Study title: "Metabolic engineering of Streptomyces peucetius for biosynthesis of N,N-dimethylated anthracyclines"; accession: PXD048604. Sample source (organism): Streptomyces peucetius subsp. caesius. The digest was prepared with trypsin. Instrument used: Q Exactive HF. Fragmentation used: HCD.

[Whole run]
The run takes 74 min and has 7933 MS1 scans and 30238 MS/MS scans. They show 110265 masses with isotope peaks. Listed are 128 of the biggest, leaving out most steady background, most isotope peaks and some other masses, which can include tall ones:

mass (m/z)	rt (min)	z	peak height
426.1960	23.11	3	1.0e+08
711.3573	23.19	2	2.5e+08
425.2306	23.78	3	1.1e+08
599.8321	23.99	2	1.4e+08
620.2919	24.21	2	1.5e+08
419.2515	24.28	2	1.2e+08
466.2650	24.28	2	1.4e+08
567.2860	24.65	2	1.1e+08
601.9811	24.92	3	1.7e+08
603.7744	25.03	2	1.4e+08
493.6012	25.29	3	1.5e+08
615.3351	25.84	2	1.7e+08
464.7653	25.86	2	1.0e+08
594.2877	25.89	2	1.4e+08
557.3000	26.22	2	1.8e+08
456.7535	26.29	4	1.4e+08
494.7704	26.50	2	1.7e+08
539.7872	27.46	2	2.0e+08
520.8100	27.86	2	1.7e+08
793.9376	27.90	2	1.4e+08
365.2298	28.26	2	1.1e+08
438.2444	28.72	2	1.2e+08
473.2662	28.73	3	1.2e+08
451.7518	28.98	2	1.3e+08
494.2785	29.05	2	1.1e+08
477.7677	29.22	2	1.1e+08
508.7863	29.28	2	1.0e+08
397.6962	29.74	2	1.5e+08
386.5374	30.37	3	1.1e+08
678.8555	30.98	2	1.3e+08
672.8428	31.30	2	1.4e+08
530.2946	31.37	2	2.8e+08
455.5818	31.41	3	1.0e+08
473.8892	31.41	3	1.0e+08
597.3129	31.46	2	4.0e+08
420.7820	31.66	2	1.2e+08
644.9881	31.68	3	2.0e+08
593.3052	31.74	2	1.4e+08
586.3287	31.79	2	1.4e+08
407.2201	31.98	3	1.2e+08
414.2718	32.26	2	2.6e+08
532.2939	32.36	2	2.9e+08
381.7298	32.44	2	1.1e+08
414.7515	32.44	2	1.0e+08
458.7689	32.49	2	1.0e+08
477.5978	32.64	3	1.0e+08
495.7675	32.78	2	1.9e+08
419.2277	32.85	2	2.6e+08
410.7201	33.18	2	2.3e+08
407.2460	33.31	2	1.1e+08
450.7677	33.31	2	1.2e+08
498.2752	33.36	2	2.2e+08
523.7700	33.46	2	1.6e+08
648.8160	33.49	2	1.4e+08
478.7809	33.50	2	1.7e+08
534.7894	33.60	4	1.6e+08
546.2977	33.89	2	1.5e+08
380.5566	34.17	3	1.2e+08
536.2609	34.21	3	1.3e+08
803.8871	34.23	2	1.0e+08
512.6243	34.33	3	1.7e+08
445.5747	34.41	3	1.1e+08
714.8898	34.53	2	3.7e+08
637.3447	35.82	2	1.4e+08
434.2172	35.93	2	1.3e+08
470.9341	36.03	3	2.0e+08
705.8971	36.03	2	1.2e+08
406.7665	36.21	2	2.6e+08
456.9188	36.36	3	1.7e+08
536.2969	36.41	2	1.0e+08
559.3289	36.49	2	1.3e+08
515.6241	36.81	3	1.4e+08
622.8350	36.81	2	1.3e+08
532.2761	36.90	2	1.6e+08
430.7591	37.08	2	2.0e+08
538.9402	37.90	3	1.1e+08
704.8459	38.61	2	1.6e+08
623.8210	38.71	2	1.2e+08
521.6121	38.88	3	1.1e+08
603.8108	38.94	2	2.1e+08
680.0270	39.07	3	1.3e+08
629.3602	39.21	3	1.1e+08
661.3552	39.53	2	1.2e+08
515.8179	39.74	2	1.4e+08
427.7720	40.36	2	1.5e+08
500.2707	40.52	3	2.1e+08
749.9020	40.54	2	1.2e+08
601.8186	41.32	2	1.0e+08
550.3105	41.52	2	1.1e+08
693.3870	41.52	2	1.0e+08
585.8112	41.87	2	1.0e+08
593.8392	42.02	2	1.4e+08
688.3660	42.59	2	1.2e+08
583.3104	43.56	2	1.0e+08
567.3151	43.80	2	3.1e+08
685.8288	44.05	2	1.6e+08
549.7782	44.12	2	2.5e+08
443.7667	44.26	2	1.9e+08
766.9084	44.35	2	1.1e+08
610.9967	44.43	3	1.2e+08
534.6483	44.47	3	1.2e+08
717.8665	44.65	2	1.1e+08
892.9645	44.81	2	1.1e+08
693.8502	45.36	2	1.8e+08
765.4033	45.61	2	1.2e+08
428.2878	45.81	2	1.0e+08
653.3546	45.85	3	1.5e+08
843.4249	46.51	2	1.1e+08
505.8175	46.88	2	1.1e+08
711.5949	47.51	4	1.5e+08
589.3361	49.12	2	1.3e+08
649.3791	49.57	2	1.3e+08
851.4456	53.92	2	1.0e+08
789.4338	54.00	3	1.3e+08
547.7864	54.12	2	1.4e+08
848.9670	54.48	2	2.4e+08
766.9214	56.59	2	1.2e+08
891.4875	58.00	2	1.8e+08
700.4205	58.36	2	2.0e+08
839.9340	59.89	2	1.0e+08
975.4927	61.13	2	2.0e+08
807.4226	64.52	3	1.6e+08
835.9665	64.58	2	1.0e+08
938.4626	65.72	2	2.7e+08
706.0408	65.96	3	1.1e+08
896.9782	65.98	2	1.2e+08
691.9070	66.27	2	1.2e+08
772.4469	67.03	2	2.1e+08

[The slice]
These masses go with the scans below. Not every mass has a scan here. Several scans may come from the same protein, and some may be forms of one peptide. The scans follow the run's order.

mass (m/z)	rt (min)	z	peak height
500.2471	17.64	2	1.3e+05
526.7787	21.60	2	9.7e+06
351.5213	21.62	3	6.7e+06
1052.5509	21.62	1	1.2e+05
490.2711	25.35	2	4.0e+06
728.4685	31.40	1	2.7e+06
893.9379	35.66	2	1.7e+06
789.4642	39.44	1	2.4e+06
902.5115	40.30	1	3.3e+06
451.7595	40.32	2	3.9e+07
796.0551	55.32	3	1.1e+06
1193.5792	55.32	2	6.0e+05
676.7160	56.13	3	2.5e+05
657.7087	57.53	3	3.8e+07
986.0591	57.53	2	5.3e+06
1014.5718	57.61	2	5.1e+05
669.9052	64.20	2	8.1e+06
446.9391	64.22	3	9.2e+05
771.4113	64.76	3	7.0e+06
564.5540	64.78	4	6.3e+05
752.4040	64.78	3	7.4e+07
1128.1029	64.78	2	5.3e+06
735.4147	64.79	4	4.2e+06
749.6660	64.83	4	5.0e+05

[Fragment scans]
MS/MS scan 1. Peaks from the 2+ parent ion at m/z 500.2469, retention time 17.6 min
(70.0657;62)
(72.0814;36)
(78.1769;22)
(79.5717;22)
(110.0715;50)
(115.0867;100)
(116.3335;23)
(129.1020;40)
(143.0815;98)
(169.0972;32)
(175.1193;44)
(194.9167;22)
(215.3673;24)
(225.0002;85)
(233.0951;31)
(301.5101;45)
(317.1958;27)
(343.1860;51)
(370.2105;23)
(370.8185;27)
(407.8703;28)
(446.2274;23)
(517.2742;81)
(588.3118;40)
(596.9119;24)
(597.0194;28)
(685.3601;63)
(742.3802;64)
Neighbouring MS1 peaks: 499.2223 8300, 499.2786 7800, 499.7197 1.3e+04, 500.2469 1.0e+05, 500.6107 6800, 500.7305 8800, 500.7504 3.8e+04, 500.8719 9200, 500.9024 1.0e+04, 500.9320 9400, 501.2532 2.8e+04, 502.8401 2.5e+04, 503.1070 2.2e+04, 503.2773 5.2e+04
Possible identities:
  AADGPAAEAAR	0.99
From: Polyribonucleotide nucleotidyltransferase (pnp, A0ABY6IDH1)
Marked peaks:
(70.0657;62) [immonium P]
(72.0814;36) [?]
(78.1769;22) [?]
(79.5717;22) [?]
(110.0715;50) [?]
(115.0867;100) [a2]
(116.3335;23) [?]
(129.1020;40) [?]
(143.0815;98) [b2]
(169.0972;32) [internal PA]
(175.1193;44) [y1]
(194.9167;22) [?]
(215.3673;24) [?]
(225.0002;85) [?]
(233.0951;31) [?]
(301.5101;45) [?]
(317.1958;27) [y3]
(343.1860;51) [y7++]
(370.2105;23) [?]
(370.8185;27) [?]
(407.8703;28) [?]
(446.2274;23) [?]
(517.2742;81) [y5]
(588.3118;40) [y6]
(596.9119;24) [?]
(597.0194;28) [?]
(685.3601;63) [y7]
(742.3802;64) [y8]

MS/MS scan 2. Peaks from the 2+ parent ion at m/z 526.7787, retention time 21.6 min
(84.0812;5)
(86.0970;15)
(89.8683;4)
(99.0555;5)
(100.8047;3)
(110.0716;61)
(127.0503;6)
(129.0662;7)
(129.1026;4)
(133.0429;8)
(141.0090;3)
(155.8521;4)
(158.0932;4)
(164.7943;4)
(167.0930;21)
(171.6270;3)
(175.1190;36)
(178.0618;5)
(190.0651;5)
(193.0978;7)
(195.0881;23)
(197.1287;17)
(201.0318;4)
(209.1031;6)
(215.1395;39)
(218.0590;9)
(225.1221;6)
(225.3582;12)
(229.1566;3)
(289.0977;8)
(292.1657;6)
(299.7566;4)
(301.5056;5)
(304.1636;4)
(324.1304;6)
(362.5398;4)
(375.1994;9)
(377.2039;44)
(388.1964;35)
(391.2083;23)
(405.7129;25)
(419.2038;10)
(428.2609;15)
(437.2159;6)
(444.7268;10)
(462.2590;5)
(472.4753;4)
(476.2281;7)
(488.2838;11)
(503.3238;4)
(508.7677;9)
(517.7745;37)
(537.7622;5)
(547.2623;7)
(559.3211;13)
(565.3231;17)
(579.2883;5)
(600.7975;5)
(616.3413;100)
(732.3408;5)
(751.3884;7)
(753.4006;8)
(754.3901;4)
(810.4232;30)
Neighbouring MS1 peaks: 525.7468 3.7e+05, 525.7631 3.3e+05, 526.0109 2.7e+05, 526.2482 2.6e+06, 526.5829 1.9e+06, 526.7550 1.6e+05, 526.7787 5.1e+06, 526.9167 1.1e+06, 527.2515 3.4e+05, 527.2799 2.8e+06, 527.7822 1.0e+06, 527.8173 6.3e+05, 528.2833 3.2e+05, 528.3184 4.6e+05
Possible identities:
  EIGHGALAER	0.99
From: Polyribonucleotide nucleotidyltransferase (pnp, A0ABY6IDH1)
Marked peaks:
(84.0812;5) [?]
(86.0970;15) [immonium L/I]
(89.8683;4) [?]
(99.0555;5) [?]
(100.8047;3) [?]
(110.0716;61) [immonium H]
(127.0503;6) [?]
(129.0662;7) [internal GA]
(129.1026;4) [?]
(133.0429;8) [?]
(141.0090;3) [?]
(155.8521;4) [?]
(158.0932;4) [y1-NH3]
(164.7943;4) [?]
(167.0930;21) [internal GH-CO]
(171.6270;3) [?]
(175.1190;36) [y1]
(178.0618;5) [?]
(190.0651;5) [?]
(193.0978;7) [?]
(195.0881;23) [internal GH]
(197.1287;17) [?]
(201.0318;4) [?]
(209.1031;6) [?]
(215.1395;39) [a2]
(218.0590;9) [?]
(225.1221;6) [b2-H2O]
(225.3582;12) [?]
(229.1566;3) [?]
(289.0977;8) [?]
(292.1657;6) [?]
(299.7566;4) [?]
(301.5056;5) [?]
(304.1636;4) [y2]
(324.1304;6) [?]
(362.5398;4) [?]
(375.1994;9) [y3]
(377.2039;44) [y7++]
(388.1964;35) [?]
(391.2083;23) [?]
(405.7129;25) [y8++]
(419.2038;10) [b4-H2O]
(428.2609;15) [?]
(437.2159;6) [b4]
(444.7268;10) [?]
(462.2590;5) [y9++]
(472.4753;4) [?]
(476.2281;7) [b5-H2O]
(488.2838;11) [y4]
(503.3238;4) [?]
(508.7677;9) [?]
(517.7745;37) [prec-H2O++]
(537.7622;5) [?]
(547.2623;7) [b6-H2O]
(559.3211;13) [y5]
(565.3231;17) [?]
(579.2883;5) [?]
(600.7975;5) [?]
(616.3413;100) [y6]
(732.3408;5) [?]
(751.3884;7) [?]
(753.4006;8) [y7]
(754.3901;4) [?]
(810.4232;30) [y8]
Probably mixed in: C(cam)GATLDAHADHPGVR (3+, m/z 526.25): b2 218.0590, b3 289.0977, y4 428.2609, y5 565.3231, y7 751.3884

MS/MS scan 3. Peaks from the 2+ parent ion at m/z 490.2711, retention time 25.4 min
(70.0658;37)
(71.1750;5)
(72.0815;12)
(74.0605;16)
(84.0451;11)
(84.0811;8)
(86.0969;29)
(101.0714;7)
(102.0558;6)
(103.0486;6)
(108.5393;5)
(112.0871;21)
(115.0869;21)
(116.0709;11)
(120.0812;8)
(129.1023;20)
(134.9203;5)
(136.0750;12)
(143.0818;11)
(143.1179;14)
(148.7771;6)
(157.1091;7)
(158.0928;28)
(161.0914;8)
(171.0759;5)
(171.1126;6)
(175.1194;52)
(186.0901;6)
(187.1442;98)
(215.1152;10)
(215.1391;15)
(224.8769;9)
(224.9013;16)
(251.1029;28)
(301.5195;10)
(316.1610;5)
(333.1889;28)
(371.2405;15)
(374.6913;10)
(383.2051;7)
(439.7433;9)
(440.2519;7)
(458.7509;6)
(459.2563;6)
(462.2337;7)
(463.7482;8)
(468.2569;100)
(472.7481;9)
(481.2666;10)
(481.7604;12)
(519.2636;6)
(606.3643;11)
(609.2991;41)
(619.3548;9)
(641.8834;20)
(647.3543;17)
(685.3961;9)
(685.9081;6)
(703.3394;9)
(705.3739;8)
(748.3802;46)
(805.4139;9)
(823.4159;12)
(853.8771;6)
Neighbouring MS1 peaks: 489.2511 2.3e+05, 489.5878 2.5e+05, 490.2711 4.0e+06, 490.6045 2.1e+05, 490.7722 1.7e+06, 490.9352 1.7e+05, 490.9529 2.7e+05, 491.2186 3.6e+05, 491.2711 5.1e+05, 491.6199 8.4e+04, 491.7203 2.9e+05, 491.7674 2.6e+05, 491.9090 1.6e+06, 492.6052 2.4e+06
Possible identities:
  TIRFETGR	0.99
From: Polyribonucleotide nucleotidyltransferase (pnp, A0ABY6IDH1)
Marked peaks:
(70.0658;37) [?]
(71.1750;5) [?]
(72.0815;12) [?]
(74.0605;16) [a1]
(84.0451;11) [immonium E-H2O]
(84.0811;8) [?]
(86.0969;29) [immonium L/I]
(101.0714;7) [?]
(102.0558;6) [immonium E]
(103.0486;6) [?]
(108.5393;5) [?]
(112.0871;21) [immonium R-NH3]
(115.0869;21) [?]
(116.0709;11) [?]
(120.0812;8) [immonium F]
(129.1023;20) [?]
(134.9203;5) [?]
(136.0750;12) [?]
(143.0818;11) [?]
(143.1179;14) [?]
(148.7771;6) [?]
(157.1091;7) [y1-H2O]
(158.0928;28) [y1-NH3]
(161.0914;8) [?]
(171.0759;5) [?]
(171.1126;6) [?]
(175.1194;52) [y1]
(186.0901;6) [?]
(187.1442;98) [a2]
(215.1152;10) [y2-NH3]
(215.1391;15) [b2]
(224.8769;9) [?]
(224.9013;16) [?]
(251.1029;28) [?]
(301.5195;10) [?]
(316.1610;5) [y3-NH3]
(333.1889;28) [y3]
(371.2405;15) [b3]
(374.6913;10) [y6-NH3++]
(383.2051;7) [y6++]
(439.7433;9) [y7++]
(440.2519;7) [?]
(458.7509;6) [?]
(459.2563;6) [?]
(462.2337;7) [y4]
(463.7482;8) [?]
(468.2569;100) [?]
(472.7481;9) [?]
(481.2666;10) [prec-H2O++]
(481.7604;12) [prec-NH3++]
(519.2636;6) [?]
(606.3643;11) [?]
(609.2991;41) [y5]
(619.3548;9) [a5]
(641.8834;20) [?]
(647.3543;17) [b5]
(685.3961;9) [?]
(685.9081;6) [?]
(703.3394;9) [?]
(705.3739;8) [?]
(748.3802;46) [y6-NH3]
(805.4139;9) [b7]
(823.4159;12) [?]
(853.8771;6) [?]

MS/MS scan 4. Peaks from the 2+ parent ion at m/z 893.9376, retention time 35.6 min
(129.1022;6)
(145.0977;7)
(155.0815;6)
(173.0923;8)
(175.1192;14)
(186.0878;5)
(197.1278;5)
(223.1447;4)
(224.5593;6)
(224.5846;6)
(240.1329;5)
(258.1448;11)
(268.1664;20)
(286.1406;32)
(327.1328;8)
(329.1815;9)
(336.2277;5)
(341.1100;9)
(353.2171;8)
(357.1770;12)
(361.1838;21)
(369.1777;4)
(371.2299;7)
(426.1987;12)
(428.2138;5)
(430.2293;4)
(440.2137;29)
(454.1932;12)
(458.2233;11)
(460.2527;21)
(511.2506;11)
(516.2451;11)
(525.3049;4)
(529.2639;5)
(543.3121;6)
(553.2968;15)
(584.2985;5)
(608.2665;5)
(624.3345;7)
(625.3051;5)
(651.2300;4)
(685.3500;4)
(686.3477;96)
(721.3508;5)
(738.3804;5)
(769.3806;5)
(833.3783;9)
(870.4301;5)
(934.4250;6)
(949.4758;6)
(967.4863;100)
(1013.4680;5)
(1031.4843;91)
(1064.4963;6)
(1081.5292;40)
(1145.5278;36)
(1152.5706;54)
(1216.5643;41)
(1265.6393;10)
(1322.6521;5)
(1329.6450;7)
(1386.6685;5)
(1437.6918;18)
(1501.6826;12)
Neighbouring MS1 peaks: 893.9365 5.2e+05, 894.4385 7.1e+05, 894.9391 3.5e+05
Possible identities:
  ATIN(deam)GIANPTM(ox)PEVGER	0.99
From: Polyribonucleotide nucleotidyltransferase (pnp, A0ABY6IDH1)
Marked peaks:
(129.1022;6) [?]
(145.0977;7) [a2]
(155.0815;6) [b2-H2O]
(173.0923;8) [b2]
(175.1192;14) [y1]
(186.0878;5) [internal AN]
(197.1278;5) [?]
(223.1447;4) [?]
(224.5593;6) [?]
(224.5846;6) [?]
(240.1329;5) [?]
(258.1448;11) [?]
(268.1664;20) [b3-H2O]
(286.1406;32) [internal IN(deam)G]
(327.1328;8) [?]
(329.1815;9) [?]
(336.2277;5) [?]
(341.1100;9) [?]
(353.2171;8) [?]
(357.1770;12) [internal N(deam)GIA]
(361.1838;21) [y3]
(369.1777;4) [?]
(371.2299;7) [?]
(426.1987;12) [?]
(428.2138;5) [?]
(430.2293;4) [a5]
(440.2137;29) [b5-H2O]
(454.1932;12) [?]
(458.2233;11) [b5]
(460.2527;21) [y4]
(511.2506;11) [?]
(516.2451;11) [y9++]
(525.3049;4) [?]
(529.2639;5) [?]
(543.3121;6) [?]
(553.2968;15) [b6-H2O]
(584.2985;5) [?]
(608.2665;5) [?]
(624.3345;7) [b7-H2O]
(625.3051;5) [?]
(651.2300;4) [?]
(685.3500;4) [?]
(686.3477;96) [y6]
(721.3508;5) [?]
(738.3804;5) [b8-H2O]
(769.3806;5) [y7-CH4SO]
(833.3783;9) [y7]
(870.4301;5) [y8-CH4SO]
(934.4250;6) [y8]
(949.4758;6) [?]
(967.4863;100) [y9-CH4SO]
(1013.4680;5) [y9-H2O]
(1031.4843;91) [y9]
(1064.4963;6) [?]
(1081.5292;40) [y10-CH4SO]
(1145.5278;36) [y10]
(1152.5706;54) [y11-CH4SO]
(1216.5643;41) [y11]
(1265.6393;10) [?]
(1322.6521;5) [?]
(1329.6450;7) [y12]
(1386.6685;5) [y13]
(1437.6918;18) [y14-CH4SO]
(1501.6826;12) [?]

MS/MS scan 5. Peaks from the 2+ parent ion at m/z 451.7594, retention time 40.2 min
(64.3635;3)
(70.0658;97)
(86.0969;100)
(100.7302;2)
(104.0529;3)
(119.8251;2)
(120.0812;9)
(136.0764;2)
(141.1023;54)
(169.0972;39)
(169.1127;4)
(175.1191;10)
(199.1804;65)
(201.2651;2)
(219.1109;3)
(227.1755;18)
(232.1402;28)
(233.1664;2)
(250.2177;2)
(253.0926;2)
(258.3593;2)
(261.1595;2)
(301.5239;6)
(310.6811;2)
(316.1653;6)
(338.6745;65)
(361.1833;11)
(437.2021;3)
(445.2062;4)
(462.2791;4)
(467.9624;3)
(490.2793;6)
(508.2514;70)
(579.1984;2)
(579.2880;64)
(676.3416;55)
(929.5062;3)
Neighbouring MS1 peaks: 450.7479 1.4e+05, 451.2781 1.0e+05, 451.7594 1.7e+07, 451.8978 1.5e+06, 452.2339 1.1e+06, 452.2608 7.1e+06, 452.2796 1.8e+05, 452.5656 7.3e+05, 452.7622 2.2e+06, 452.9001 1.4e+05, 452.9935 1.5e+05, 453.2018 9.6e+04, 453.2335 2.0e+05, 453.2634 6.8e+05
Possible identities:
  LLPAFEGR	0.99
From: Polyribonucleotide nucleotidyltransferase (pnp, A0ABY6IDH1)
Marked peaks:
(64.3635;3) [?]
(70.0658;97) [immonium P]
(86.0969;100) [immonium L/I]
(100.7302;2) [?]
(104.0529;3) [?]
(119.8251;2) [?]
(120.0812;9) [immonium F]
(136.0764;2) [?]
(141.1023;54) [internal PA-CO]
(169.0972;39) [internal PA]
(169.1127;4) [?]
(175.1191;10) [y1]
(199.1804;65) [a2]
(201.2651;2) [?]
(219.1109;3) [internal AF]
(227.1755;18) [b2]
(232.1402;28) [y2]
(233.1664;2) [?]
(250.2177;2) [?]
(253.0926;2) [?]
(258.3593;2) [?]
(261.1595;2) [?]
(301.5239;6) [?]
(310.6811;2) [?]
(316.1653;6) [internal PAF]
(338.6745;65) [y6++]
(361.1833;11) [y3]
(437.2021;3) [?]
(445.2062;4) [internal PAFE]
(462.2791;4) [?]
(467.9624;3) [?]
(490.2793;6) [?]
(508.2514;70) [y4]
(579.1984;2) [?]
(579.2880;64) [y5]
(676.3416;55) [y6]
(929.5062;3) [?]

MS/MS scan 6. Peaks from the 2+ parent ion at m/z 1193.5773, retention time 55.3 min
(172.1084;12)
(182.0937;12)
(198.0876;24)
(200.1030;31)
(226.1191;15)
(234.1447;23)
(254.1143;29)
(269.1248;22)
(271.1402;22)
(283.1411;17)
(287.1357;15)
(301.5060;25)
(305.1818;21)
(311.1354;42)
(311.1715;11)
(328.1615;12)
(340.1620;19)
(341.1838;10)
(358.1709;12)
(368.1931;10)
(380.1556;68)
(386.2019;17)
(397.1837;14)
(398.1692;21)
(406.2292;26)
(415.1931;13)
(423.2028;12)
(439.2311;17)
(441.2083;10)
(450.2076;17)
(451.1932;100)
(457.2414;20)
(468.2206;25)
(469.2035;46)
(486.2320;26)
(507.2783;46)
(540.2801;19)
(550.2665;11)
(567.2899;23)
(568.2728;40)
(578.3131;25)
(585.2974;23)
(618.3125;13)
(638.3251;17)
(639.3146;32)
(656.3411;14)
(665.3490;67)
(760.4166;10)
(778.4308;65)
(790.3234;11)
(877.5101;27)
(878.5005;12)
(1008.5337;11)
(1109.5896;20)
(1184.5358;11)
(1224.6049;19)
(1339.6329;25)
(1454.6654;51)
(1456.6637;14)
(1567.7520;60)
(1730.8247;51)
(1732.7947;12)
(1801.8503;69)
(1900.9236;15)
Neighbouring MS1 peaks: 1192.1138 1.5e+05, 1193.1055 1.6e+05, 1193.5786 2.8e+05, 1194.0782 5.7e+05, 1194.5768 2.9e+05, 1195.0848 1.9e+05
Possible identities:
  QAAGSAVAYLDDDTMVLSATTASK	0.99
From: Polyribonucleotide nucleotidyltransferase (pnp, A0ABY6IDH1)
Marked peaks:
(172.1084;12) [a2]
(182.0937;12) [b2-H2O]
(198.0876;24) [?]
(200.1030;31) [b2]
(226.1191;15) [?]
(234.1447;23) [y2]
(254.1143;29) [b3-NH3]
(269.1248;22) [?]
(271.1402;22) [b3]
(283.1411;17) [?]
(287.1357;15) [internal AAGS]
(301.5060;25) [?]
(305.1818;21) [y3]
(311.1354;42) [b4-NH3]
(311.1715;11) [?]
(328.1615;12) [b4]
(340.1620;19) [?]
(341.1838;10) [?]
(358.1709;12) [?]
(368.1931;10) [?]
(380.1556;68) [?]
(386.2019;17) [?]
(397.1837;14) [b5-H2O]
(398.1692;21) [b5-NH3]
(406.2292;26) [y4]
(415.1931;13) [b5]
(423.2028;12) [?]
(439.2311;17) [?]
(441.2083;10) [?]
(450.2076;17) [?]
(451.1932;100) [?]
(457.2414;20) [?]
(468.2206;25) [b6-H2O]
(469.2035;46) [b6-NH3]
(486.2320;26) [b6]
(507.2783;46) [y5]
(540.2801;19) [?]
(550.2665;11) [?]
(567.2899;23) [b7-H2O]
(568.2728;40) [b7-NH3]
(578.3131;25) [y6]
(585.2974;23) [b7]
(618.3125;13) [?]
(638.3251;17) [b8-H2O]
(639.3146;32) [b8-NH3]
(656.3411;14) [b8]
(665.3490;67) [y7]
(760.4166;10) [y8-H2O]
(778.4308;65) [y8]
(790.3234;11) [?]
(877.5101;27) [?]
(878.5005;12) [?]
(1008.5337;11) [y10]
(1109.5896;20) [y11]
(1184.5358;11) [?]
(1224.6049;19) [y12]
(1339.6329;25) [y13]
(1454.6654;51) [y14]
(1456.6637;14) [?]
(1567.7520;60) [y15]
(1730.8247;51) [y16]
(1732.7947;12) [?]
(1801.8503;69) [y17]
(1900.9236;15) [y18]

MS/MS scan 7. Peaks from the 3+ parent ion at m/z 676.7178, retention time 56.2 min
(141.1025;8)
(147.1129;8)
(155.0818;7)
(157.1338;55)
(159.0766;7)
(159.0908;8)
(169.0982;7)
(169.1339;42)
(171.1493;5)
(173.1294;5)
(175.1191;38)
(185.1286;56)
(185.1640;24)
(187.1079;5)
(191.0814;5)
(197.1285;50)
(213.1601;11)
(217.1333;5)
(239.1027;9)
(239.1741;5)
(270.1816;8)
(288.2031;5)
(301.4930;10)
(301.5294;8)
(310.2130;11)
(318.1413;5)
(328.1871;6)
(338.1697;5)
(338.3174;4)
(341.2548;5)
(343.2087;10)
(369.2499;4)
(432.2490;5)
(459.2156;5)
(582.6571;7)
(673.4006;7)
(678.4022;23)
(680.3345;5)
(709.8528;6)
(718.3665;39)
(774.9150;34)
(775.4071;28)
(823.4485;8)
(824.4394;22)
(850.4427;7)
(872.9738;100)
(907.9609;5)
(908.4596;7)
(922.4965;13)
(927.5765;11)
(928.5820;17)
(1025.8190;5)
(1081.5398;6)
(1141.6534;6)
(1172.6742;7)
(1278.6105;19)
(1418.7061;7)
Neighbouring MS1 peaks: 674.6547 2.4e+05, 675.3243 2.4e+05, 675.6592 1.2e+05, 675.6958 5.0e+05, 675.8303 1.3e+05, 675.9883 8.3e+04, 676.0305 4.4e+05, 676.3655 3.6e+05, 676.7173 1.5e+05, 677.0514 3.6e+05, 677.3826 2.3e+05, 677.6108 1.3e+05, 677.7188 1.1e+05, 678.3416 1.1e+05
Possible identities:
  AIVPVLPTREE(cam)FPYAIR	0.20
  AIVPVLPTRE(cam)EFPYAIR	0.20
  anything else	0.60
The site of the modification is ambiguous.
From: Polyribonucleotide nucleotidyltransferase (pnp, A0ABY6IDH1), if the peptide is right
Marked peaks for the first candidate:
(141.1025;8) [?]
(147.1129;8) [?]
(155.0818;7) [?]
(157.1338;55) [a2]
(159.0766;7) [?]
(159.0908;8) [?]
(169.0982;7) [?]
(169.1339;42) [internal VP-CO]
(171.1493;5) [?]
(173.1294;5) [?]
(175.1191;38) [y1]
(185.1286;56) [b2]
(185.1640;24) [internal IV-CO]
(187.1079;5) [?]
(191.0814;5) [?]
(197.1285;50) [internal VP]
(213.1601;11) [internal IV]
(217.1333;5) [?]
(239.1027;9) [?]
(239.1741;5) [?]
(270.1816;8) [?]
(288.2031;5) [y2]
(301.4930;10) [?]
(301.5294;8) [?]
(310.2130;11) [internal IVP]
(318.1413;5) [?]
(328.1871;6) [?]
(338.1697;5) [?]
(338.3174;4) [?]
(341.2548;5) [?]
(343.2087;10) [?]
(369.2499;4) [?]
(432.2490;5) [?]
(459.2156;5) [?]
(582.6571;7) [?]
(673.4006;7) [?]
(678.4022;23) [?]
(680.3345;5) [?]
(709.8528;6) [y11-NH3++]
(718.3665;39) [y11++]
(774.9150;34) [y12++]
(775.4071;28) [?]
(823.4485;8) [?]
(824.4394;22) [y13++]
(850.4427;7) [?]
(872.9738;100) [y14++]
(907.9609;5) [?]
(908.4596;7) [?]
(922.4965;13) [y15++]
(927.5765;11) [?]
(928.5820;17) [?]
(1025.8190;5) [?]
(1081.5398;6) [y8]
(1141.6534;6) [?]
(1172.6742;7) [?]
(1278.6105;19) [?]
(1418.7061;7) [y11-NH3]

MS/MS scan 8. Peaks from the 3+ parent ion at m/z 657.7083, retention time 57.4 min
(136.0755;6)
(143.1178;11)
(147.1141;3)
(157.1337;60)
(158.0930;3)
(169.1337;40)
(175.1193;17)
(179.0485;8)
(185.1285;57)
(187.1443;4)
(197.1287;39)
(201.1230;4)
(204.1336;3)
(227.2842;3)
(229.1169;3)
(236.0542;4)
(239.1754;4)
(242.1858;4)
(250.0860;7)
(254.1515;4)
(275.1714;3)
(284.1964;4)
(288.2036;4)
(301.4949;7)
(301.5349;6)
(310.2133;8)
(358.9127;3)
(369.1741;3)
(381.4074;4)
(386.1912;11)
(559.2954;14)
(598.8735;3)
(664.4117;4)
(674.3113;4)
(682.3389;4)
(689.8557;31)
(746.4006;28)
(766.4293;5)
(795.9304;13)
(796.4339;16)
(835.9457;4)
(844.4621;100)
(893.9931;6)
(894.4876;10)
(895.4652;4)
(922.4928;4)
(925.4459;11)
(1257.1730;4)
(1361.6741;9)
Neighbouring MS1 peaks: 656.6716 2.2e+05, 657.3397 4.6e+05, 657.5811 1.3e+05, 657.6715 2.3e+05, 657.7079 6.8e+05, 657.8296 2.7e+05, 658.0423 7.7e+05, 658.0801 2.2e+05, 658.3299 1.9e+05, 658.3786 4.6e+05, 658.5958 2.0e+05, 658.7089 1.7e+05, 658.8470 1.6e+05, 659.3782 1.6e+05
Possible identities:
  AIVPVLPTREEFPYAIR	0.99
From: Polyribonucleotide nucleotidyltransferase (pnp, A0ABY6IDH1)
Marked peaks:
(136.0755;6) [immonium Y]
(143.1178;11) [?]
(147.1141;3) [?]
(157.1337;60) [a2]
(158.0930;3) [y1-NH3]
(169.1337;40) [internal VP-CO]
(175.1193;17) [y1]
(179.0485;8) [?]
(185.1285;57) [b2]
(187.1443;4) [?]
(197.1287;39) [internal VP]
(201.1230;4) [?]
(204.1336;3) [?]
(227.2842;3) [?]
(229.1169;3) [?]
(236.0542;4) [?]
(239.1754;4) [?]
(242.1858;4) [?]
(250.0860;7) [?]
(254.1515;4) [?]
(275.1714;3) [?]
(284.1964;4) [b3]
(288.2036;4) [y2]
(301.4949;7) [?]
(301.5349;6) [?]
(310.2133;8) [internal IVP]
(358.9127;3) [?]
(369.1741;3) [?]
(381.4074;4) [?]
(386.1912;11) [?]
(559.2954;14) [?]
(598.8735;3) [?]
(664.4117;4) [internal PVLPTR]
(674.3113;4) [?]
(682.3389;4) [?]
(689.8557;31) [y11++]
(746.4006;28) [y12++]
(766.4293;5) [y6]
(795.9304;13) [y13++]
(796.4339;16) [y13++ 13C]
(835.9457;4) [y14-NH3++]
(844.4621;100) [y14++]
(893.9931;6) [y15++]
(894.4876;10) [y15++ 13C]
(895.4652;4) [y7]
(922.4928;4) [?]
(925.4459;11) [?]
(1257.1730;4) [?]
(1361.6741;9) [y11-NH3]

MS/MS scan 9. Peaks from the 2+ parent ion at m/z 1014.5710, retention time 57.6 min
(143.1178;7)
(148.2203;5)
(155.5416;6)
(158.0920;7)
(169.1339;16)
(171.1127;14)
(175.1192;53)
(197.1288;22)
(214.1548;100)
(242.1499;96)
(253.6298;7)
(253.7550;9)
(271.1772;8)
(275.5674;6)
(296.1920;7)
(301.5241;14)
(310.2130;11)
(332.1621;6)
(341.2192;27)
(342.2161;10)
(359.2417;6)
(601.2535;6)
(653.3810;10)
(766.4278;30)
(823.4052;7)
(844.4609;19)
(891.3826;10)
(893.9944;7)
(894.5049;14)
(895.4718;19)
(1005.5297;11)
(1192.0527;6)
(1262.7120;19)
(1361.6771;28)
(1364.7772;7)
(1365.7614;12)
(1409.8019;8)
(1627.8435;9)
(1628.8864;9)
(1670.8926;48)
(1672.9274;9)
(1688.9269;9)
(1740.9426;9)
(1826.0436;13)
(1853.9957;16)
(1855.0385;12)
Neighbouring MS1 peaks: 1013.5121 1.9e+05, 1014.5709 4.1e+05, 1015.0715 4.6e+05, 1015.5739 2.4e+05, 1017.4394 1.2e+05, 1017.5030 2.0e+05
Compared with scan 8, this peptide measures about 57.02 Da heavier. Recurring here: that scan's y1, y6, y7, y14++ and y15++. Moved by the same mass: that scan's b2 to 242.1499, b3 to 341.2192.
Possible identities:
  (cam)-AIVPVLPTREEFPYAIR	0.65
  anything else	0.35
From: Polyribonucleotide nucleotidyltransferase (pnp, A0ABY6IDH1), if the peptide is right
Marked peaks:
(143.1178;7) [?]
(148.2203;5) [?]
(155.5416;6) [?]
(158.0920;7) [y1-NH3]
(169.1339;16) [internal VP-CO]
(171.1127;14) [?]
(175.1192;53) [y1]
(197.1288;22) [internal VP]
(214.1548;100) [a2]
(242.1499;96) [b2]
(253.6298;7) [?]
(253.7550;9) [?]
(271.1772;8) [y2-NH3]
(275.5674;6) [?]
(296.1920;7) [?]
(301.5241;14) [?]
(310.2130;11) [internal IVP]
(332.1621;6) [internal PYA]
(341.2192;27) [b3]
(342.2161;10) [y3-NH3]
(359.2417;6) [y3]
(601.2535;6) [?]
(653.3810;10) [?]
(766.4278;30) [y6]
(823.4052;7) [?]
(844.4609;19) [y14++]
(891.3826;10) [?]
(893.9944;7) [y15++]
(894.5049;14) [?]
(895.4718;19) [y7]
(1005.5297;11) [?]
(1192.0527;6) [?]
(1262.7120;19) [b11]
(1361.6771;28) [y11-NH3]
(1364.7772;7) [?]
(1365.7614;12) [?]
(1409.8019;8) [b12]
(1627.8435;9) [?]
(1628.8864;9) [?]
(1670.8926;48) [y14-NH3]
(1672.9274;9) [?]
(1688.9269;9) [?]
(1740.9426;9) [b15]
(1826.0436;13) [?]
(1853.9957;16) [b16]
(1855.0385;12) [?]

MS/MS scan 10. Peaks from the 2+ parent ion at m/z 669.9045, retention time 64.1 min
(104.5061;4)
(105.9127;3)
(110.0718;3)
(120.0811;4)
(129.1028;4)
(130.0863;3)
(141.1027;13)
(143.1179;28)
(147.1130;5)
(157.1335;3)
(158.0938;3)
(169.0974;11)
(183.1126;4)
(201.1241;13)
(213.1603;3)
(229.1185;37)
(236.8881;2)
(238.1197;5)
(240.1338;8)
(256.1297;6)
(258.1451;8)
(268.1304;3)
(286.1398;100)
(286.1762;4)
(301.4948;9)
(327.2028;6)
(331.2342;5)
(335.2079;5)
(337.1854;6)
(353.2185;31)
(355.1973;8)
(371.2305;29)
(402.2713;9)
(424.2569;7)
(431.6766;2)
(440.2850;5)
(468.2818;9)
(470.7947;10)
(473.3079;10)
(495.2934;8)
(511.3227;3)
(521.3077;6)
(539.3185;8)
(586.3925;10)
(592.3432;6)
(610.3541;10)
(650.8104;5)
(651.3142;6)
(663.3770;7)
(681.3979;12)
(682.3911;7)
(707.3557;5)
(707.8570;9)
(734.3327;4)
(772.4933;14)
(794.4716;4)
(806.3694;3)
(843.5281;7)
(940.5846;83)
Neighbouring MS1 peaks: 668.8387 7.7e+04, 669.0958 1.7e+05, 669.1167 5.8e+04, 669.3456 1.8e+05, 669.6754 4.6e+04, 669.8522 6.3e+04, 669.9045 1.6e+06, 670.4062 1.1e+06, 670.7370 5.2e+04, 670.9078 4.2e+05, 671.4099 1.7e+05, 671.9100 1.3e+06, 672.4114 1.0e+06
Possible identities:
  LDGIPASVLAAALK	0.99
From: Polyribonucleotide nucleotidyltransferase (pnp, A0ABY6IDH1)
Marked peaks:
(104.5061;4) [?]
(105.9127;3) [?]
(110.0718;3) [?]
(120.0811;4) [?]
(129.1028;4) [y1-H2O]
(130.0863;3) [y1-NH3]
(141.1027;13) [internal PA-CO]
(143.1179;28) [?]
(147.1130;5) [y1]
(157.1335;3) [?]
(158.0938;3) [?]
(169.0974;11) [internal PA]
(183.1126;4) [?]
(201.1241;13) [a2]
(213.1603;3) [internal VL]
(229.1185;37) [b2]
(236.8881;2) [?]
(238.1197;5) [internal PAS-H2O]
(240.1338;8) [?]
(256.1297;6) [internal PAS]
(258.1451;8) [a3]
(268.1304;3) [b3-H2O]
(286.1398;100) [b3]
(286.1762;4) [?]
(301.4948;9) [?]
(327.2028;6) [internal LAAA]
(331.2342;5) [y3]
(335.2079;5) [?]
(337.1854;6) [?]
(353.2185;31) [?]
(355.1973;8) [internal PASV]
(371.2305;29) [internal ASVL]
(402.2713;9) [y4]
(424.2569;7) [?]
(431.6766;2) [?]
(440.2850;5) [?]
(468.2818;9) [internal PASVL]
(470.7947;10) [y10++]
(473.3079;10) [y5]
(495.2934;8) [?]
(511.3227;3) [?]
(521.3077;6) [?]
(539.3185;8) [internal PASVLA]
(586.3925;10) [y6]
(592.3432;6) [?]
(610.3541;10) [?]
(650.8104;5) [?]
(651.3142;6) [?]
(663.3770;7) [?]
(681.3979;12) [?]
(682.3911;7) [?]
(707.3557;5) [?]
(707.8570;9) [?]
(734.3327;4) [?]
(772.4933;14) [y8]
(794.4716;4) [?]
(806.3694;3) [?]
(843.5281;7) [y9]
(940.5846;83) [y10]

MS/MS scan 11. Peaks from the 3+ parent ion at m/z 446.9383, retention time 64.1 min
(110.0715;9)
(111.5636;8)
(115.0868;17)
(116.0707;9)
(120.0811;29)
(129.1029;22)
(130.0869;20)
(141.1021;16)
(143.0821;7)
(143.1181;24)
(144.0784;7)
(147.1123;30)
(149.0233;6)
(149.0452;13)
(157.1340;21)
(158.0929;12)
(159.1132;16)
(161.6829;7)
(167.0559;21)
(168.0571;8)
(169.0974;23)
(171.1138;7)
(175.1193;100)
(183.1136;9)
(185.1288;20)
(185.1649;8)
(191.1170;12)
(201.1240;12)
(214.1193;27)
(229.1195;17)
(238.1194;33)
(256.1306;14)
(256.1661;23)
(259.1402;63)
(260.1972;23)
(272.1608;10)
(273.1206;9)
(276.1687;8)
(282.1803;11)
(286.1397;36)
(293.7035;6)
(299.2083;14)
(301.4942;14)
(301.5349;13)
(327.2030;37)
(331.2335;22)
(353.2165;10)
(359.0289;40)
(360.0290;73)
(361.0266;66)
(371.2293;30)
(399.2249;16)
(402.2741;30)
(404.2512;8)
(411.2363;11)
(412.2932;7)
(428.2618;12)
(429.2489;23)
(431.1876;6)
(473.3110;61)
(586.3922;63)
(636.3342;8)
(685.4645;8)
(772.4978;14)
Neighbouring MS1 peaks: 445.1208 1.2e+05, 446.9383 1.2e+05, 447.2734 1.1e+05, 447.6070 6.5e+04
The same neutral mass as scan 10, in a different charge state and at about the same time. The peaks in common include scan 10's b2, b3, y1, y3, y4, y5, y6 and y8.
Possible identities:
  LDGIPASVLAAALK	0.99
From: Polyribonucleotide nucleotidyltransferase (pnp, A0ABY6IDH1)
Marked peaks:
(110.0715;9) [?]
(111.5636;8) [?]
(115.0868;17) [?]
(116.0707;9) [?]
(120.0811;29) [?]
(129.1029;22) [y1-H2O]
(130.0869;20) [y1-NH3]
(141.1021;16) [?]
(143.0821;7) [?]
(143.1181;24) [?]
(144.0784;7) [?]
(147.1123;30) [y1]
(149.0233;6) [?]
(149.0452;13) [?]
(157.1340;21) [?]
(158.0929;12) [?]
(159.1132;16) [?]
(161.6829;7) [?]
(167.0559;21) [?]
(168.0571;8) [?]
(169.0974;23) [?]
(171.1138;7) [?]
(175.1193;100) [?]
(183.1136;9) [?]
(185.1288;20) [?]
(185.1649;8) [?]
(191.1170;12) [?]
(201.1240;12) [a2]
(214.1193;27) [internal AAA]
(229.1195;17) [b2]
(238.1194;33) [internal PAS-H2O]
(256.1306;14) [internal PAS]
(256.1661;23) [internal LAA]
(259.1402;63) [?]
(260.1972;23) [y2]
(272.1608;10) [?]
(273.1206;9) [?]
(276.1687;8) [?]
(282.1803;11) [internal IPA]
(286.1397;36) [b3]
(293.7035;6) [y6++]
(299.2083;14) [?]
(301.4942;14) [?]
(301.5349;13) [?]
(327.2030;37) [internal LAAA]
(331.2335;22) [y3]
(353.2165;10) [?]
(359.0289;40) [?]
(360.0290;73) [?]
(361.0266;66) [?]
(371.2293;30) [a4]
(399.2249;16) [b4]
(402.2741;30) [y4]
(404.2512;8) [?]
(411.2363;11) [?]
(412.2932;7) [?]
(428.2618;12) [?]
(429.2489;23) [?]
(431.1876;6) [?]
(473.3110;61) [y5]
(586.3922;63) [y6]
(636.3342;8) [b7-H2O]
(685.4645;8) [y7]
(772.4978;14) [y8]

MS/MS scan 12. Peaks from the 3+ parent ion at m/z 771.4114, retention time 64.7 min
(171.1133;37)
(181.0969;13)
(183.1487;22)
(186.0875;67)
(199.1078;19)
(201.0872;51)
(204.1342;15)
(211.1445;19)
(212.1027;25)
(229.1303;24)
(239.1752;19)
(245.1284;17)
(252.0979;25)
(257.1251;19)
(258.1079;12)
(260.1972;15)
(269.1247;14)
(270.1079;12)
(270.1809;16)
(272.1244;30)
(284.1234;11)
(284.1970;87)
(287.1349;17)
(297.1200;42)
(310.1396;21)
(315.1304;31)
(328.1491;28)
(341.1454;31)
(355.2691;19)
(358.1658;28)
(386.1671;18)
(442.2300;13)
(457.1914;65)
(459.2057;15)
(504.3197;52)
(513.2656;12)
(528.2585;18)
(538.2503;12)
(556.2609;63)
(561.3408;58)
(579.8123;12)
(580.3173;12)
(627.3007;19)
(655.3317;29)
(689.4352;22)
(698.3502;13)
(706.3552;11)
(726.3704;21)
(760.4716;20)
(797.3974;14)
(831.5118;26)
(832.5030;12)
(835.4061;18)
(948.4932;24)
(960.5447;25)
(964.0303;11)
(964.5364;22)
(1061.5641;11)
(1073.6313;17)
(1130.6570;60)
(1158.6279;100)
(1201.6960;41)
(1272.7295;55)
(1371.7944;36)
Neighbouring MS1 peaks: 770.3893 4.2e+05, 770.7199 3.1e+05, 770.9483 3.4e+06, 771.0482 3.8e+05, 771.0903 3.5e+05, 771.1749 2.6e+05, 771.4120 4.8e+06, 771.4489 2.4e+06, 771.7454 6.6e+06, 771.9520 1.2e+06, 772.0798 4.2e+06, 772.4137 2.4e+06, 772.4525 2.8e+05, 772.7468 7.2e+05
Possible identities:
  GGAEAPTEEVVAAGLEAAK(cam)PFIK	0.60
  GGAEAPTEEVVAAGLEAAKPFIK(cam)	0.10
  anything else	0.30
The site of the modification is ambiguous.
From: Polyribonucleotide nucleotidyltransferase (pnp, A0ABY6IDH1), if the peptide is right
Marked peaks for the first candidate:
(171.1133;37) [?]
(181.0969;13) [?]
(183.1487;22) [?]
(186.0875;67) [b3]
(199.1078;19) [?]
(201.0872;51) [?]
(204.1342;15) [y3++]
(211.1445;19) [?]
(212.1027;25) [?]
(229.1303;24) [?]
(239.1752;19) [?]
(245.1284;17) [?]
(252.0979;25) [?]
(257.1251;19) [?]
(258.1079;12) [internal GAE]
(260.1972;15) [y2]
(269.1247;14) [?]
(270.1079;12) [?]
(270.1809;16) [internal VVA]
(272.1244;30) [internal AEA]
(284.1234;11) [?]
(284.1970;87) [?]
(287.1349;17) [a4]
(297.1200;42) [b4-H2O]
(310.1396;21) [internal PTE-H2O]
(315.1304;31) [b4]
(328.1491;28) [internal PTE]
(341.1454;31) [?]
(355.2691;19) [?]
(358.1658;28) [?]
(386.1671;18) [b5]
(442.2300;13) [?]
(457.1914;65) [internal PTEE]
(459.2057;15) [internal TEEV]
(504.3197;52) [y4]
(513.2656;12) [?]
(528.2585;18) [?]
(538.2503;12) [?]
(556.2609;63) [internal PTEEV]
(561.3408;58) [?]
(579.8123;12) [?]
(580.3173;12) [?]
(627.3007;19) [?]
(655.3317;29) [internal PTEEVV]
(689.4352;22) [y5]
(698.3502;13) [?]
(706.3552;11) [?]
(726.3704;21) [?]
(760.4716;20) [y6]
(797.3974;14) [?]
(831.5118;26) [y7]
(832.5030;12) [?]
(835.4061;18) [?]
(948.4932;24) [?]
(960.5447;25) [y8]
(964.0303;11) [y18++]
(964.5364;22) [y18++ 13C]
(1061.5641;11) [?]
(1073.6313;17) [y9]
(1130.6570;60) [y10]
(1158.6279;100) [?]
(1201.6960;41) [y11]
(1272.7295;55) [y12]
(1371.7944;36) [y13]

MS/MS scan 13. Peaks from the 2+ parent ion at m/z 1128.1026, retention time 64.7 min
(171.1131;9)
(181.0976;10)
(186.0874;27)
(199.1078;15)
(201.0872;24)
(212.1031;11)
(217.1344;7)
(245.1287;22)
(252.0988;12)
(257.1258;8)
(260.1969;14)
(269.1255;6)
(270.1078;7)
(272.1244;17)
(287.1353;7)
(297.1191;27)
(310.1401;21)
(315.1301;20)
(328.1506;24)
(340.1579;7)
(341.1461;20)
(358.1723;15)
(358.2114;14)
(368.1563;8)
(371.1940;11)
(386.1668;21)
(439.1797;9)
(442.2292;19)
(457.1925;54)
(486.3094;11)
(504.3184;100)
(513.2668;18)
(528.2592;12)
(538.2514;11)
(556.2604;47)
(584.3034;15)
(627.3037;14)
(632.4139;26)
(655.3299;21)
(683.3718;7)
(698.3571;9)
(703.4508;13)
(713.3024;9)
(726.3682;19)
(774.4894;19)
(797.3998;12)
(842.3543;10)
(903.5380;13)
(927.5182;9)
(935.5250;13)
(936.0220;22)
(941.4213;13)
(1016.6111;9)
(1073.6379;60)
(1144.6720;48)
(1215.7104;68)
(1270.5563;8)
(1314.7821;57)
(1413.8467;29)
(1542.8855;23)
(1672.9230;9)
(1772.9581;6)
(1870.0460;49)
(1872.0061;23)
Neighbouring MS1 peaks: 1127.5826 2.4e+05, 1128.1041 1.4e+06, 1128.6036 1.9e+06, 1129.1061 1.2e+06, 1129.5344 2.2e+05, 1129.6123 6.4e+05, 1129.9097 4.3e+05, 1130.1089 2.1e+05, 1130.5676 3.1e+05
Possible identities:
  GGAEAPTEEVVAAGLEAAKPFIK	0.99
From: Polyribonucleotide nucleotidyltransferase (pnp, A0ABY6IDH1)
Marked peaks:
(171.1131;9) [internal VA]
(181.0976;10) [internal PT-H2O]
(186.0874;27) [b3]
(199.1078;15) [internal PT]
(201.0872;24) [internal AE]
(212.1031;11) [?]
(217.1344;7) [internal PF-CO]
(245.1287;22) [internal PF]
(252.0988;12) [?]
(257.1258;8) [?]
(260.1969;14) [y2]
(269.1255;6) [?]
(270.1078;7) [?]
(272.1244;17) [internal AEA]
(287.1353;7) [a4]
(297.1191;27) [b4-H2O]
(310.1401;21) [internal PTE-H2O]
(315.1301;20) [b4]
(328.1506;24) [internal PTE]
(340.1579;7) [?]
(341.1461;20) [?]
(358.1723;15) [a5]
(358.2114;14) [internal PFI]
(368.1563;8) [b5-H2O]
(371.1940;11) [internal AGLE]
(386.1668;21) [b5]
(439.1797;9) [?]
(442.2292;19) [?]
(457.1925;54) [internal PTEE]
(486.3094;11) [y4-H2O]
(504.3184;100) [y4]
(513.2668;18) [?]
(528.2592;12) [?]
(538.2514;11) [?]
(556.2604;47) [internal PTEEV]
(584.3034;15) [?]
(627.3037;14) [?]
(632.4139;26) [y5]
(655.3299;21) [internal PTEEVV]
(683.3718;7) [?]
(698.3571;9) [?]
(703.4508;13) [y6]
(713.3024;9) [?]
(726.3682;19) [?]
(774.4894;19) [y7]
(797.3998;12) [?]
(842.3543;10) [b9]
(903.5380;13) [y8]
(927.5182;9) [?]
(935.5250;13) [y18++]
(936.0220;22) [y18++ 13C]
(941.4213;13) [b10]
(1016.6111;9) [y9]
(1073.6379;60) [y10]
(1144.6720;48) [y11]
(1215.7104;68) [y12]
(1270.5563;8) [?]
(1314.7821;57) [y13]
(1413.8467;29) [y14]
(1542.8855;23) [y15]
(1672.9230;9) [?]
(1772.9581;6) [?]
(1870.0460;49) [y18]
(1872.0061;23) [?]

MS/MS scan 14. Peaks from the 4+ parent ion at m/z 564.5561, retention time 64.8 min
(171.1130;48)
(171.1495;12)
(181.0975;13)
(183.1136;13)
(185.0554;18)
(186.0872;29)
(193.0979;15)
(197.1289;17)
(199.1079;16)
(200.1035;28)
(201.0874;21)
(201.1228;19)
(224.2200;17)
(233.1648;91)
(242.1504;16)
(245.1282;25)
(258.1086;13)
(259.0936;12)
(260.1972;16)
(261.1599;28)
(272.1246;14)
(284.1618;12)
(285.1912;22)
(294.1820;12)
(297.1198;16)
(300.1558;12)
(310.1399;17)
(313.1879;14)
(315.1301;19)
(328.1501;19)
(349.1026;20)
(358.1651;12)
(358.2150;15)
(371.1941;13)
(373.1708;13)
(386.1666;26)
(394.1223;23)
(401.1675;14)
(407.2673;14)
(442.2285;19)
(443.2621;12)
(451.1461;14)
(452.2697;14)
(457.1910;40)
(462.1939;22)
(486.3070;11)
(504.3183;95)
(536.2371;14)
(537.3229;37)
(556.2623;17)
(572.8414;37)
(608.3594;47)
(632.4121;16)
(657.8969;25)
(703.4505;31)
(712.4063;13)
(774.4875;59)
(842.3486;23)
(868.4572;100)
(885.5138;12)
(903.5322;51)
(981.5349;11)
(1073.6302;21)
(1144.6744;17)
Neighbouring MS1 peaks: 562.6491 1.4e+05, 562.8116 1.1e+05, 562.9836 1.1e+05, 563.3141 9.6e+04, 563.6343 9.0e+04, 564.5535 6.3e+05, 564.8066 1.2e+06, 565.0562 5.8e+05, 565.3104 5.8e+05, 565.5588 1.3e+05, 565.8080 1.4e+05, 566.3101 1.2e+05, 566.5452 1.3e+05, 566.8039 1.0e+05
The same neutral mass as scan 13, in a different charge state and at about the same time. Shared peaks include that scan's y2, y4, y5, y6, y7, y8, y10 and y11.
Possible identities:
  GGAEAPTEEVVAAGLEAAKPFIK	0.99
From: Polyribonucleotide nucleotidyltransferase (pnp, A0ABY6IDH1)
Marked peaks:
(171.1130;48) [internal VA]
(171.1495;12) [?]
(181.0975;13) [internal PT-H2O]
(183.1136;13) [?]
(185.0554;18) [?]
(186.0872;29) [b3]
(193.0979;15) [?]
(197.1289;17) [?]
(199.1079;16) [internal PT]
(200.1035;28) [internal AAG]
(201.0874;21) [internal AE]
(201.1228;19) [?]
(224.2200;17) [?]
(233.1648;91) [internal FI-CO]
(242.1504;16) [internal VAA]
(245.1282;25) [internal PF]
(258.1086;13) [internal GAE]
(259.0936;12) [internal EE]
(260.1972;16) [y2]
(261.1599;28) [internal FI]
(272.1246;14) [internal AEA]
(284.1618;12) [?]
(285.1912;22) [?]
(294.1820;12) [?]
(297.1198;16) [b4-H2O]
(300.1558;12) [internal GLE]
(310.1399;17) [internal PTE-H2O]
(313.1879;14) [internal AAGL]
(315.1301;19) [b4]
(328.1501;19) [internal PTE]
(349.1026;20) [?]
(358.1651;12) [?]
(358.2150;15) [internal PFI]
(371.1941;13) [internal AGLE]
(373.1708;13) [?]
(386.1666;26) [b5]
(394.1223;23) [?]
(401.1675;14) [?]
(407.2673;14) [y3]
(442.2285;19) [?]
(443.2621;12) [y8-H2O++]
(451.1461;14) [?]
(452.2697;14) [y8++]
(457.1910;40) [internal PTEE]
(462.1939;22) [?]
(486.3070;11) [y4-H2O]
(504.3183;95) [y4]
(536.2371;14) [?]
(537.3229;37) [y10++]
(556.2623;17) [internal PTEEV]
(572.8414;37) [y11++]
(608.3594;47) [y12++]
(632.4121;16) [y5]
(657.8969;25) [y13++]
(703.4505;31) [y6]
(712.4063;13) [?]
(774.4875;59) [y7]
(842.3486;23) [b9]
(868.4572;100) [?]
(885.5138;12) [y8-H2O]
(903.5322;51) [y8]
(981.5349;11) [?]
(1073.6302;21) [y10]
(1144.6744;17) [y11]

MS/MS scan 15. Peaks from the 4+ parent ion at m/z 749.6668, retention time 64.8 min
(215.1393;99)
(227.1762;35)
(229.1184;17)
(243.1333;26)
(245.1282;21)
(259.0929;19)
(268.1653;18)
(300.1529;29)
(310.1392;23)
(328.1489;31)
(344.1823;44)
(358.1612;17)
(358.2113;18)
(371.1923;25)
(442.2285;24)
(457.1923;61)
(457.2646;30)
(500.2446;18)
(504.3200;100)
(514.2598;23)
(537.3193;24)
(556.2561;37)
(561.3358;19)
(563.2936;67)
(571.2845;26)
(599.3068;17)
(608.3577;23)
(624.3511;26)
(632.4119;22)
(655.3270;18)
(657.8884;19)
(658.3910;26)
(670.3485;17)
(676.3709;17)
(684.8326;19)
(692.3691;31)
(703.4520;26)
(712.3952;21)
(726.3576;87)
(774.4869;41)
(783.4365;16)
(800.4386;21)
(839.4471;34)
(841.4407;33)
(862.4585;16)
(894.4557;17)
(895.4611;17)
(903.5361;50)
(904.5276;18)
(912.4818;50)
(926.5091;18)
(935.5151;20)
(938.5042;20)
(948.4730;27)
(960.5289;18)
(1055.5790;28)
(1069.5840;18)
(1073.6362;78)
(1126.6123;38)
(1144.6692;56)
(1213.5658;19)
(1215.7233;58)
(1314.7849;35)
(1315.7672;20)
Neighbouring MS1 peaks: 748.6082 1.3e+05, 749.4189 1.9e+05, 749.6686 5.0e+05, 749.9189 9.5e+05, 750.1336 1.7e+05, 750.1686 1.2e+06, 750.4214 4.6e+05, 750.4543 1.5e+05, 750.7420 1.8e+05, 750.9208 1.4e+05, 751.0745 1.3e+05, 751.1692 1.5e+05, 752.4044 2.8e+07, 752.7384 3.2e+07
Against scan 14, this peptide measures about 740.44 Da heavier. Shared peaks include that scan's y6, y7, y8, y10, y10++, y11, y12++ and y13++. Shifted by that mass: that scan's b4 to 1055.5790 (b10 here), b5 to 1126.6123 (b11 here).
Possible identities:
  TIELVK(cam)GGAEAPTEEVVAAGLEAAKPFIK	0.55
  TIELVKGGAE(cam)APTEEVVAAGLEAAKPFIK	0.10
  anything else	0.35
The site of the modification is ambiguous.
From: Polyribonucleotide nucleotidyltransferase (pnp, A0ABY6IDH1), if the peptide is right
Marked peaks for the first candidate:
(215.1393;99) [b2]
(227.1762;35) [?]
(229.1184;17) [internal EV]
(243.1333;26) [internal IE]
(245.1282;21) [internal PF]
(259.0929;19) [internal EE]
(268.1653;18) [?]
(300.1529;29) [?]
(310.1392;23) [internal PTE-H2O]
(328.1489;31) [internal PTE]
(344.1823;44) [b3]
(358.1612;17) [internal EEV]
(358.2113;18) [internal PFI]
(371.1923;25) [internal AGLE]
(442.2285;24) [?]
(457.1923;61) [internal PTEE]
(457.2646;30) [b4]
(500.2446;18) [?]
(504.3200;100) [y4]
(514.2598;23) [?]
(537.3193;24) [y10++]
(556.2561;37) [?]
(561.3358;19) [?]
(563.2936;67) [?]
(571.2845;26) [?]
(599.3068;17) [?]
(608.3577;23) [y12++]
(624.3511;26) [?]
(632.4119;22) [y5]
(655.3270;18) [internal PTEEVV]
(657.8884;19) [y13++]
(658.3910;26) [y13++ 13C]
(670.3485;17) [?]
(676.3709;17) [?]
(684.8326;19) [?]
(692.3691;31) [?]
(703.4520;26) [y6]
(712.3952;21) [?]
(726.3576;87) [?]
(774.4869;41) [y7]
(783.4365;16) [?]
(800.4386;21) [?]
(839.4471;34) [?]
(841.4407;33) [b16++]
(862.4585;16) [?]
(894.4557;17) [?]
(895.4611;17) [?]
(903.5361;50) [y8]
(904.5276;18) [?]
(912.4818;50) [?]
(926.5091;18) [y18-H2O++]
(935.5151;20) [y18++]
(938.5042;20) [?]
(948.4730;27) [?]
(960.5289;18) [?]
(1055.5790;28) [b10]
(1069.5840;18) [?]
(1073.6362;78) [y10]
(1126.6123;38) [b11]
(1144.6692;56) [y11]
(1213.5658;19) [?]
(1215.7233;58) [y12]
(1314.7849;35) [y13]
(1315.7672;20) [?]

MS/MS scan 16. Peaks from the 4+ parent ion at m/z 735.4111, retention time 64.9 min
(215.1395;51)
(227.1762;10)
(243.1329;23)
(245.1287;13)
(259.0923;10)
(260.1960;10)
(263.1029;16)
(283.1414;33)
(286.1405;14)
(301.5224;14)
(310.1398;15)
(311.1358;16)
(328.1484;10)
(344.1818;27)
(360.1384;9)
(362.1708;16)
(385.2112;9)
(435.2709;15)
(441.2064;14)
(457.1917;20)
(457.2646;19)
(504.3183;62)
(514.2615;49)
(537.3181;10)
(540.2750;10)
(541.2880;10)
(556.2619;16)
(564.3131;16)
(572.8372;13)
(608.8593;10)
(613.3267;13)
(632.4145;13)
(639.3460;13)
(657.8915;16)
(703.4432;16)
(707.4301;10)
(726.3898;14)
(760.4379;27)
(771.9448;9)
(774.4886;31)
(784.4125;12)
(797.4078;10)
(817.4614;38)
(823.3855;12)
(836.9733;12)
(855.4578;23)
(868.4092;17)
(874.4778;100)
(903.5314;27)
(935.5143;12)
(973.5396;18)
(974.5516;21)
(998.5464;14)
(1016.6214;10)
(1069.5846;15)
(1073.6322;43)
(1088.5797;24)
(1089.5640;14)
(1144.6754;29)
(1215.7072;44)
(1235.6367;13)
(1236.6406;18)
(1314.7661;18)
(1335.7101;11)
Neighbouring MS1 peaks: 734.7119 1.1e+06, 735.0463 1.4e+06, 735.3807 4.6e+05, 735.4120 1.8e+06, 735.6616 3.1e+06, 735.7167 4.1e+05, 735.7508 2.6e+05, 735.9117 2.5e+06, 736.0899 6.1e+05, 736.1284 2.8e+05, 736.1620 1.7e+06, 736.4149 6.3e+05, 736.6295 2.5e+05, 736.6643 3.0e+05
Against scan 14, this peptide measures about 683.42 Da heavier. The peaks in common include scan 14's y6, y7, y8, y10, y10++, y11, y11++ and y13++. Shifted by that mass: that scan's b4 to 998.5464 (b10 here), b5 to 1069.5846 (b11 here).
Possible identities:
  TIELVKGGAEAPTEEVVAAGLEAAKPFIK	0.99
From: Polyribonucleotide nucleotidyltransferase (pnp, A0ABY6IDH1)
Marked peaks:
(215.1395;51) [b2]
(227.1762;10) [?]
(243.1329;23) [?]
(245.1287;13) [?]
(259.0923;10) [?]
(260.1960;10) [y2]
(263.1029;16) [?]
(283.1414;33) [?]
(286.1405;14) [?]
(301.5224;14) [?]
(310.1398;15) [internal PTE-H2O]
(311.1358;16) [?]
(328.1484;10) [internal PTE]
(344.1818;27) [b3]
(360.1384;9) [internal TEE]
(362.1708;16) [?]
(385.2112;9) [?]
(435.2709;15) [?]
(441.2064;14) [?]
(457.1917;20) [internal PTEE]
(457.2646;19) [b4]
(504.3183;62) [y4]
(514.2615;49) [?]
(537.3181;10) [y10++]
(540.2750;10) [?]
(541.2880;10) [?]
(556.2619;16) [internal PTEEV]
(564.3131;16) [?]
(572.8372;13) [y11++]
(608.8593;10) [?]
(613.3267;13) [?]
(632.4145;13) [y5]
(639.3460;13) [?]
(657.8915;16) [y13++]
(703.4432;16) [y6]
(707.4301;10) [y14++]
(726.3898;14) [?]
(760.4379;27) [?]
(771.9448;9) [y15++]
(774.4886;31) [y7]
(784.4125;12) [?]
(797.4078;10) [?]
(817.4614;38) [?]
(823.3855;12) [?]
(836.9733;12) [?]
(855.4578;23) [?]
(868.4092;17) [?]
(874.4778;100) [?]
(903.5314;27) [y8]
(935.5143;12) [y18++]
(973.5396;18) [?]
(974.5516;21) [?]
(998.5464;14) [b10]
(1016.6214;10) [y9]
(1069.5846;15) [b11]
(1073.6322;43) [y10]
(1088.5797;24) [?]
(1089.5640;14) [?]
(1144.6754;29) [y11]
(1215.7072;44) [y12]
(1235.6367;13) [?]
(1236.6406;18) [?]
(1314.7661;18) [y13]
(1335.7101;11) [?]

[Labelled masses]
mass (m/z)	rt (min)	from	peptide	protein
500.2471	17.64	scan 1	AADGPAAEAAR	pnp
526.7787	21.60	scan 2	EIGHGALAER	pnp
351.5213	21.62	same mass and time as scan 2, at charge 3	EIGHGALAER	pnp
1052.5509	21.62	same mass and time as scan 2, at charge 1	EIGHGALAER	pnp
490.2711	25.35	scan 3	TIRFETGR	pnp
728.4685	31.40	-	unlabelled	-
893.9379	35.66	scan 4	ATIN(deam)GIANPTM(ox)PEVGER	pnp
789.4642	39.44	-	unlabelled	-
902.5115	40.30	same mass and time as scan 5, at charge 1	LLPAFEGR	pnp
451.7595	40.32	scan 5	LLPAFEGR	pnp
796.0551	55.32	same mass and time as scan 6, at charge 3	QAAGSAVAYLDDDTMVLSATTASK	pnp
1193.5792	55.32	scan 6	QAAGSAVAYLDDDTMVLSATTASK	pnp
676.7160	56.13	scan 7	AIVPVLPTREE(cam)FPYAIR (only a guess)	pnp, if the peptide is right
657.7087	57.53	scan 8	AIVPVLPTREEFPYAIR	pnp
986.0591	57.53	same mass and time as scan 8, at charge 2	AIVPVLPTREEFPYAIR	pnp
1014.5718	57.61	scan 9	(cam)-AIVPVLPTREEFPYAIR (uncertain)	pnp, if the peptide is right
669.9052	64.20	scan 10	LDGIPASVLAAALK	pnp
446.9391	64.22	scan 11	LDGIPASVLAAALK	pnp
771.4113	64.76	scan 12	GGAEAPTEEVVAAGLEAAK(cam)PFIK (uncertain)	pnp, if the peptide is right
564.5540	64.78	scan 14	GGAEAPTEEVVAAGLEAAKPFIK	pnp
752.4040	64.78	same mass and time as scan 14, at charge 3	GGAEAPTEEVVAAGLEAAKPFIK	pnp
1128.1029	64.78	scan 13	GGAEAPTEEVVAAGLEAAKPFIK	pnp
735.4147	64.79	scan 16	TIELVKGGAEAPTEEVVAAGLEAAKPFIK	pnp
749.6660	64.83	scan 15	TIELVK(cam)GGAEAPTEEVVAAGLEAAKPFIK (uncertain)	pnp, if the peptide is right

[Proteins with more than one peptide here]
- Scans 1, 2, 3, 4, 5, 6, 8, 10, 11, 13, 14 and 16: 10 peptides of Polyribonucleotide nucleotidyltransferase (pnp, A0ABY6IDH1). These scans cover residues 21-28, 32-55, 209-237, 306-313, 424-450, 539-552 and 626-653 of its 738 residues. Scans 7, 9, 12 and 15 may belong here too.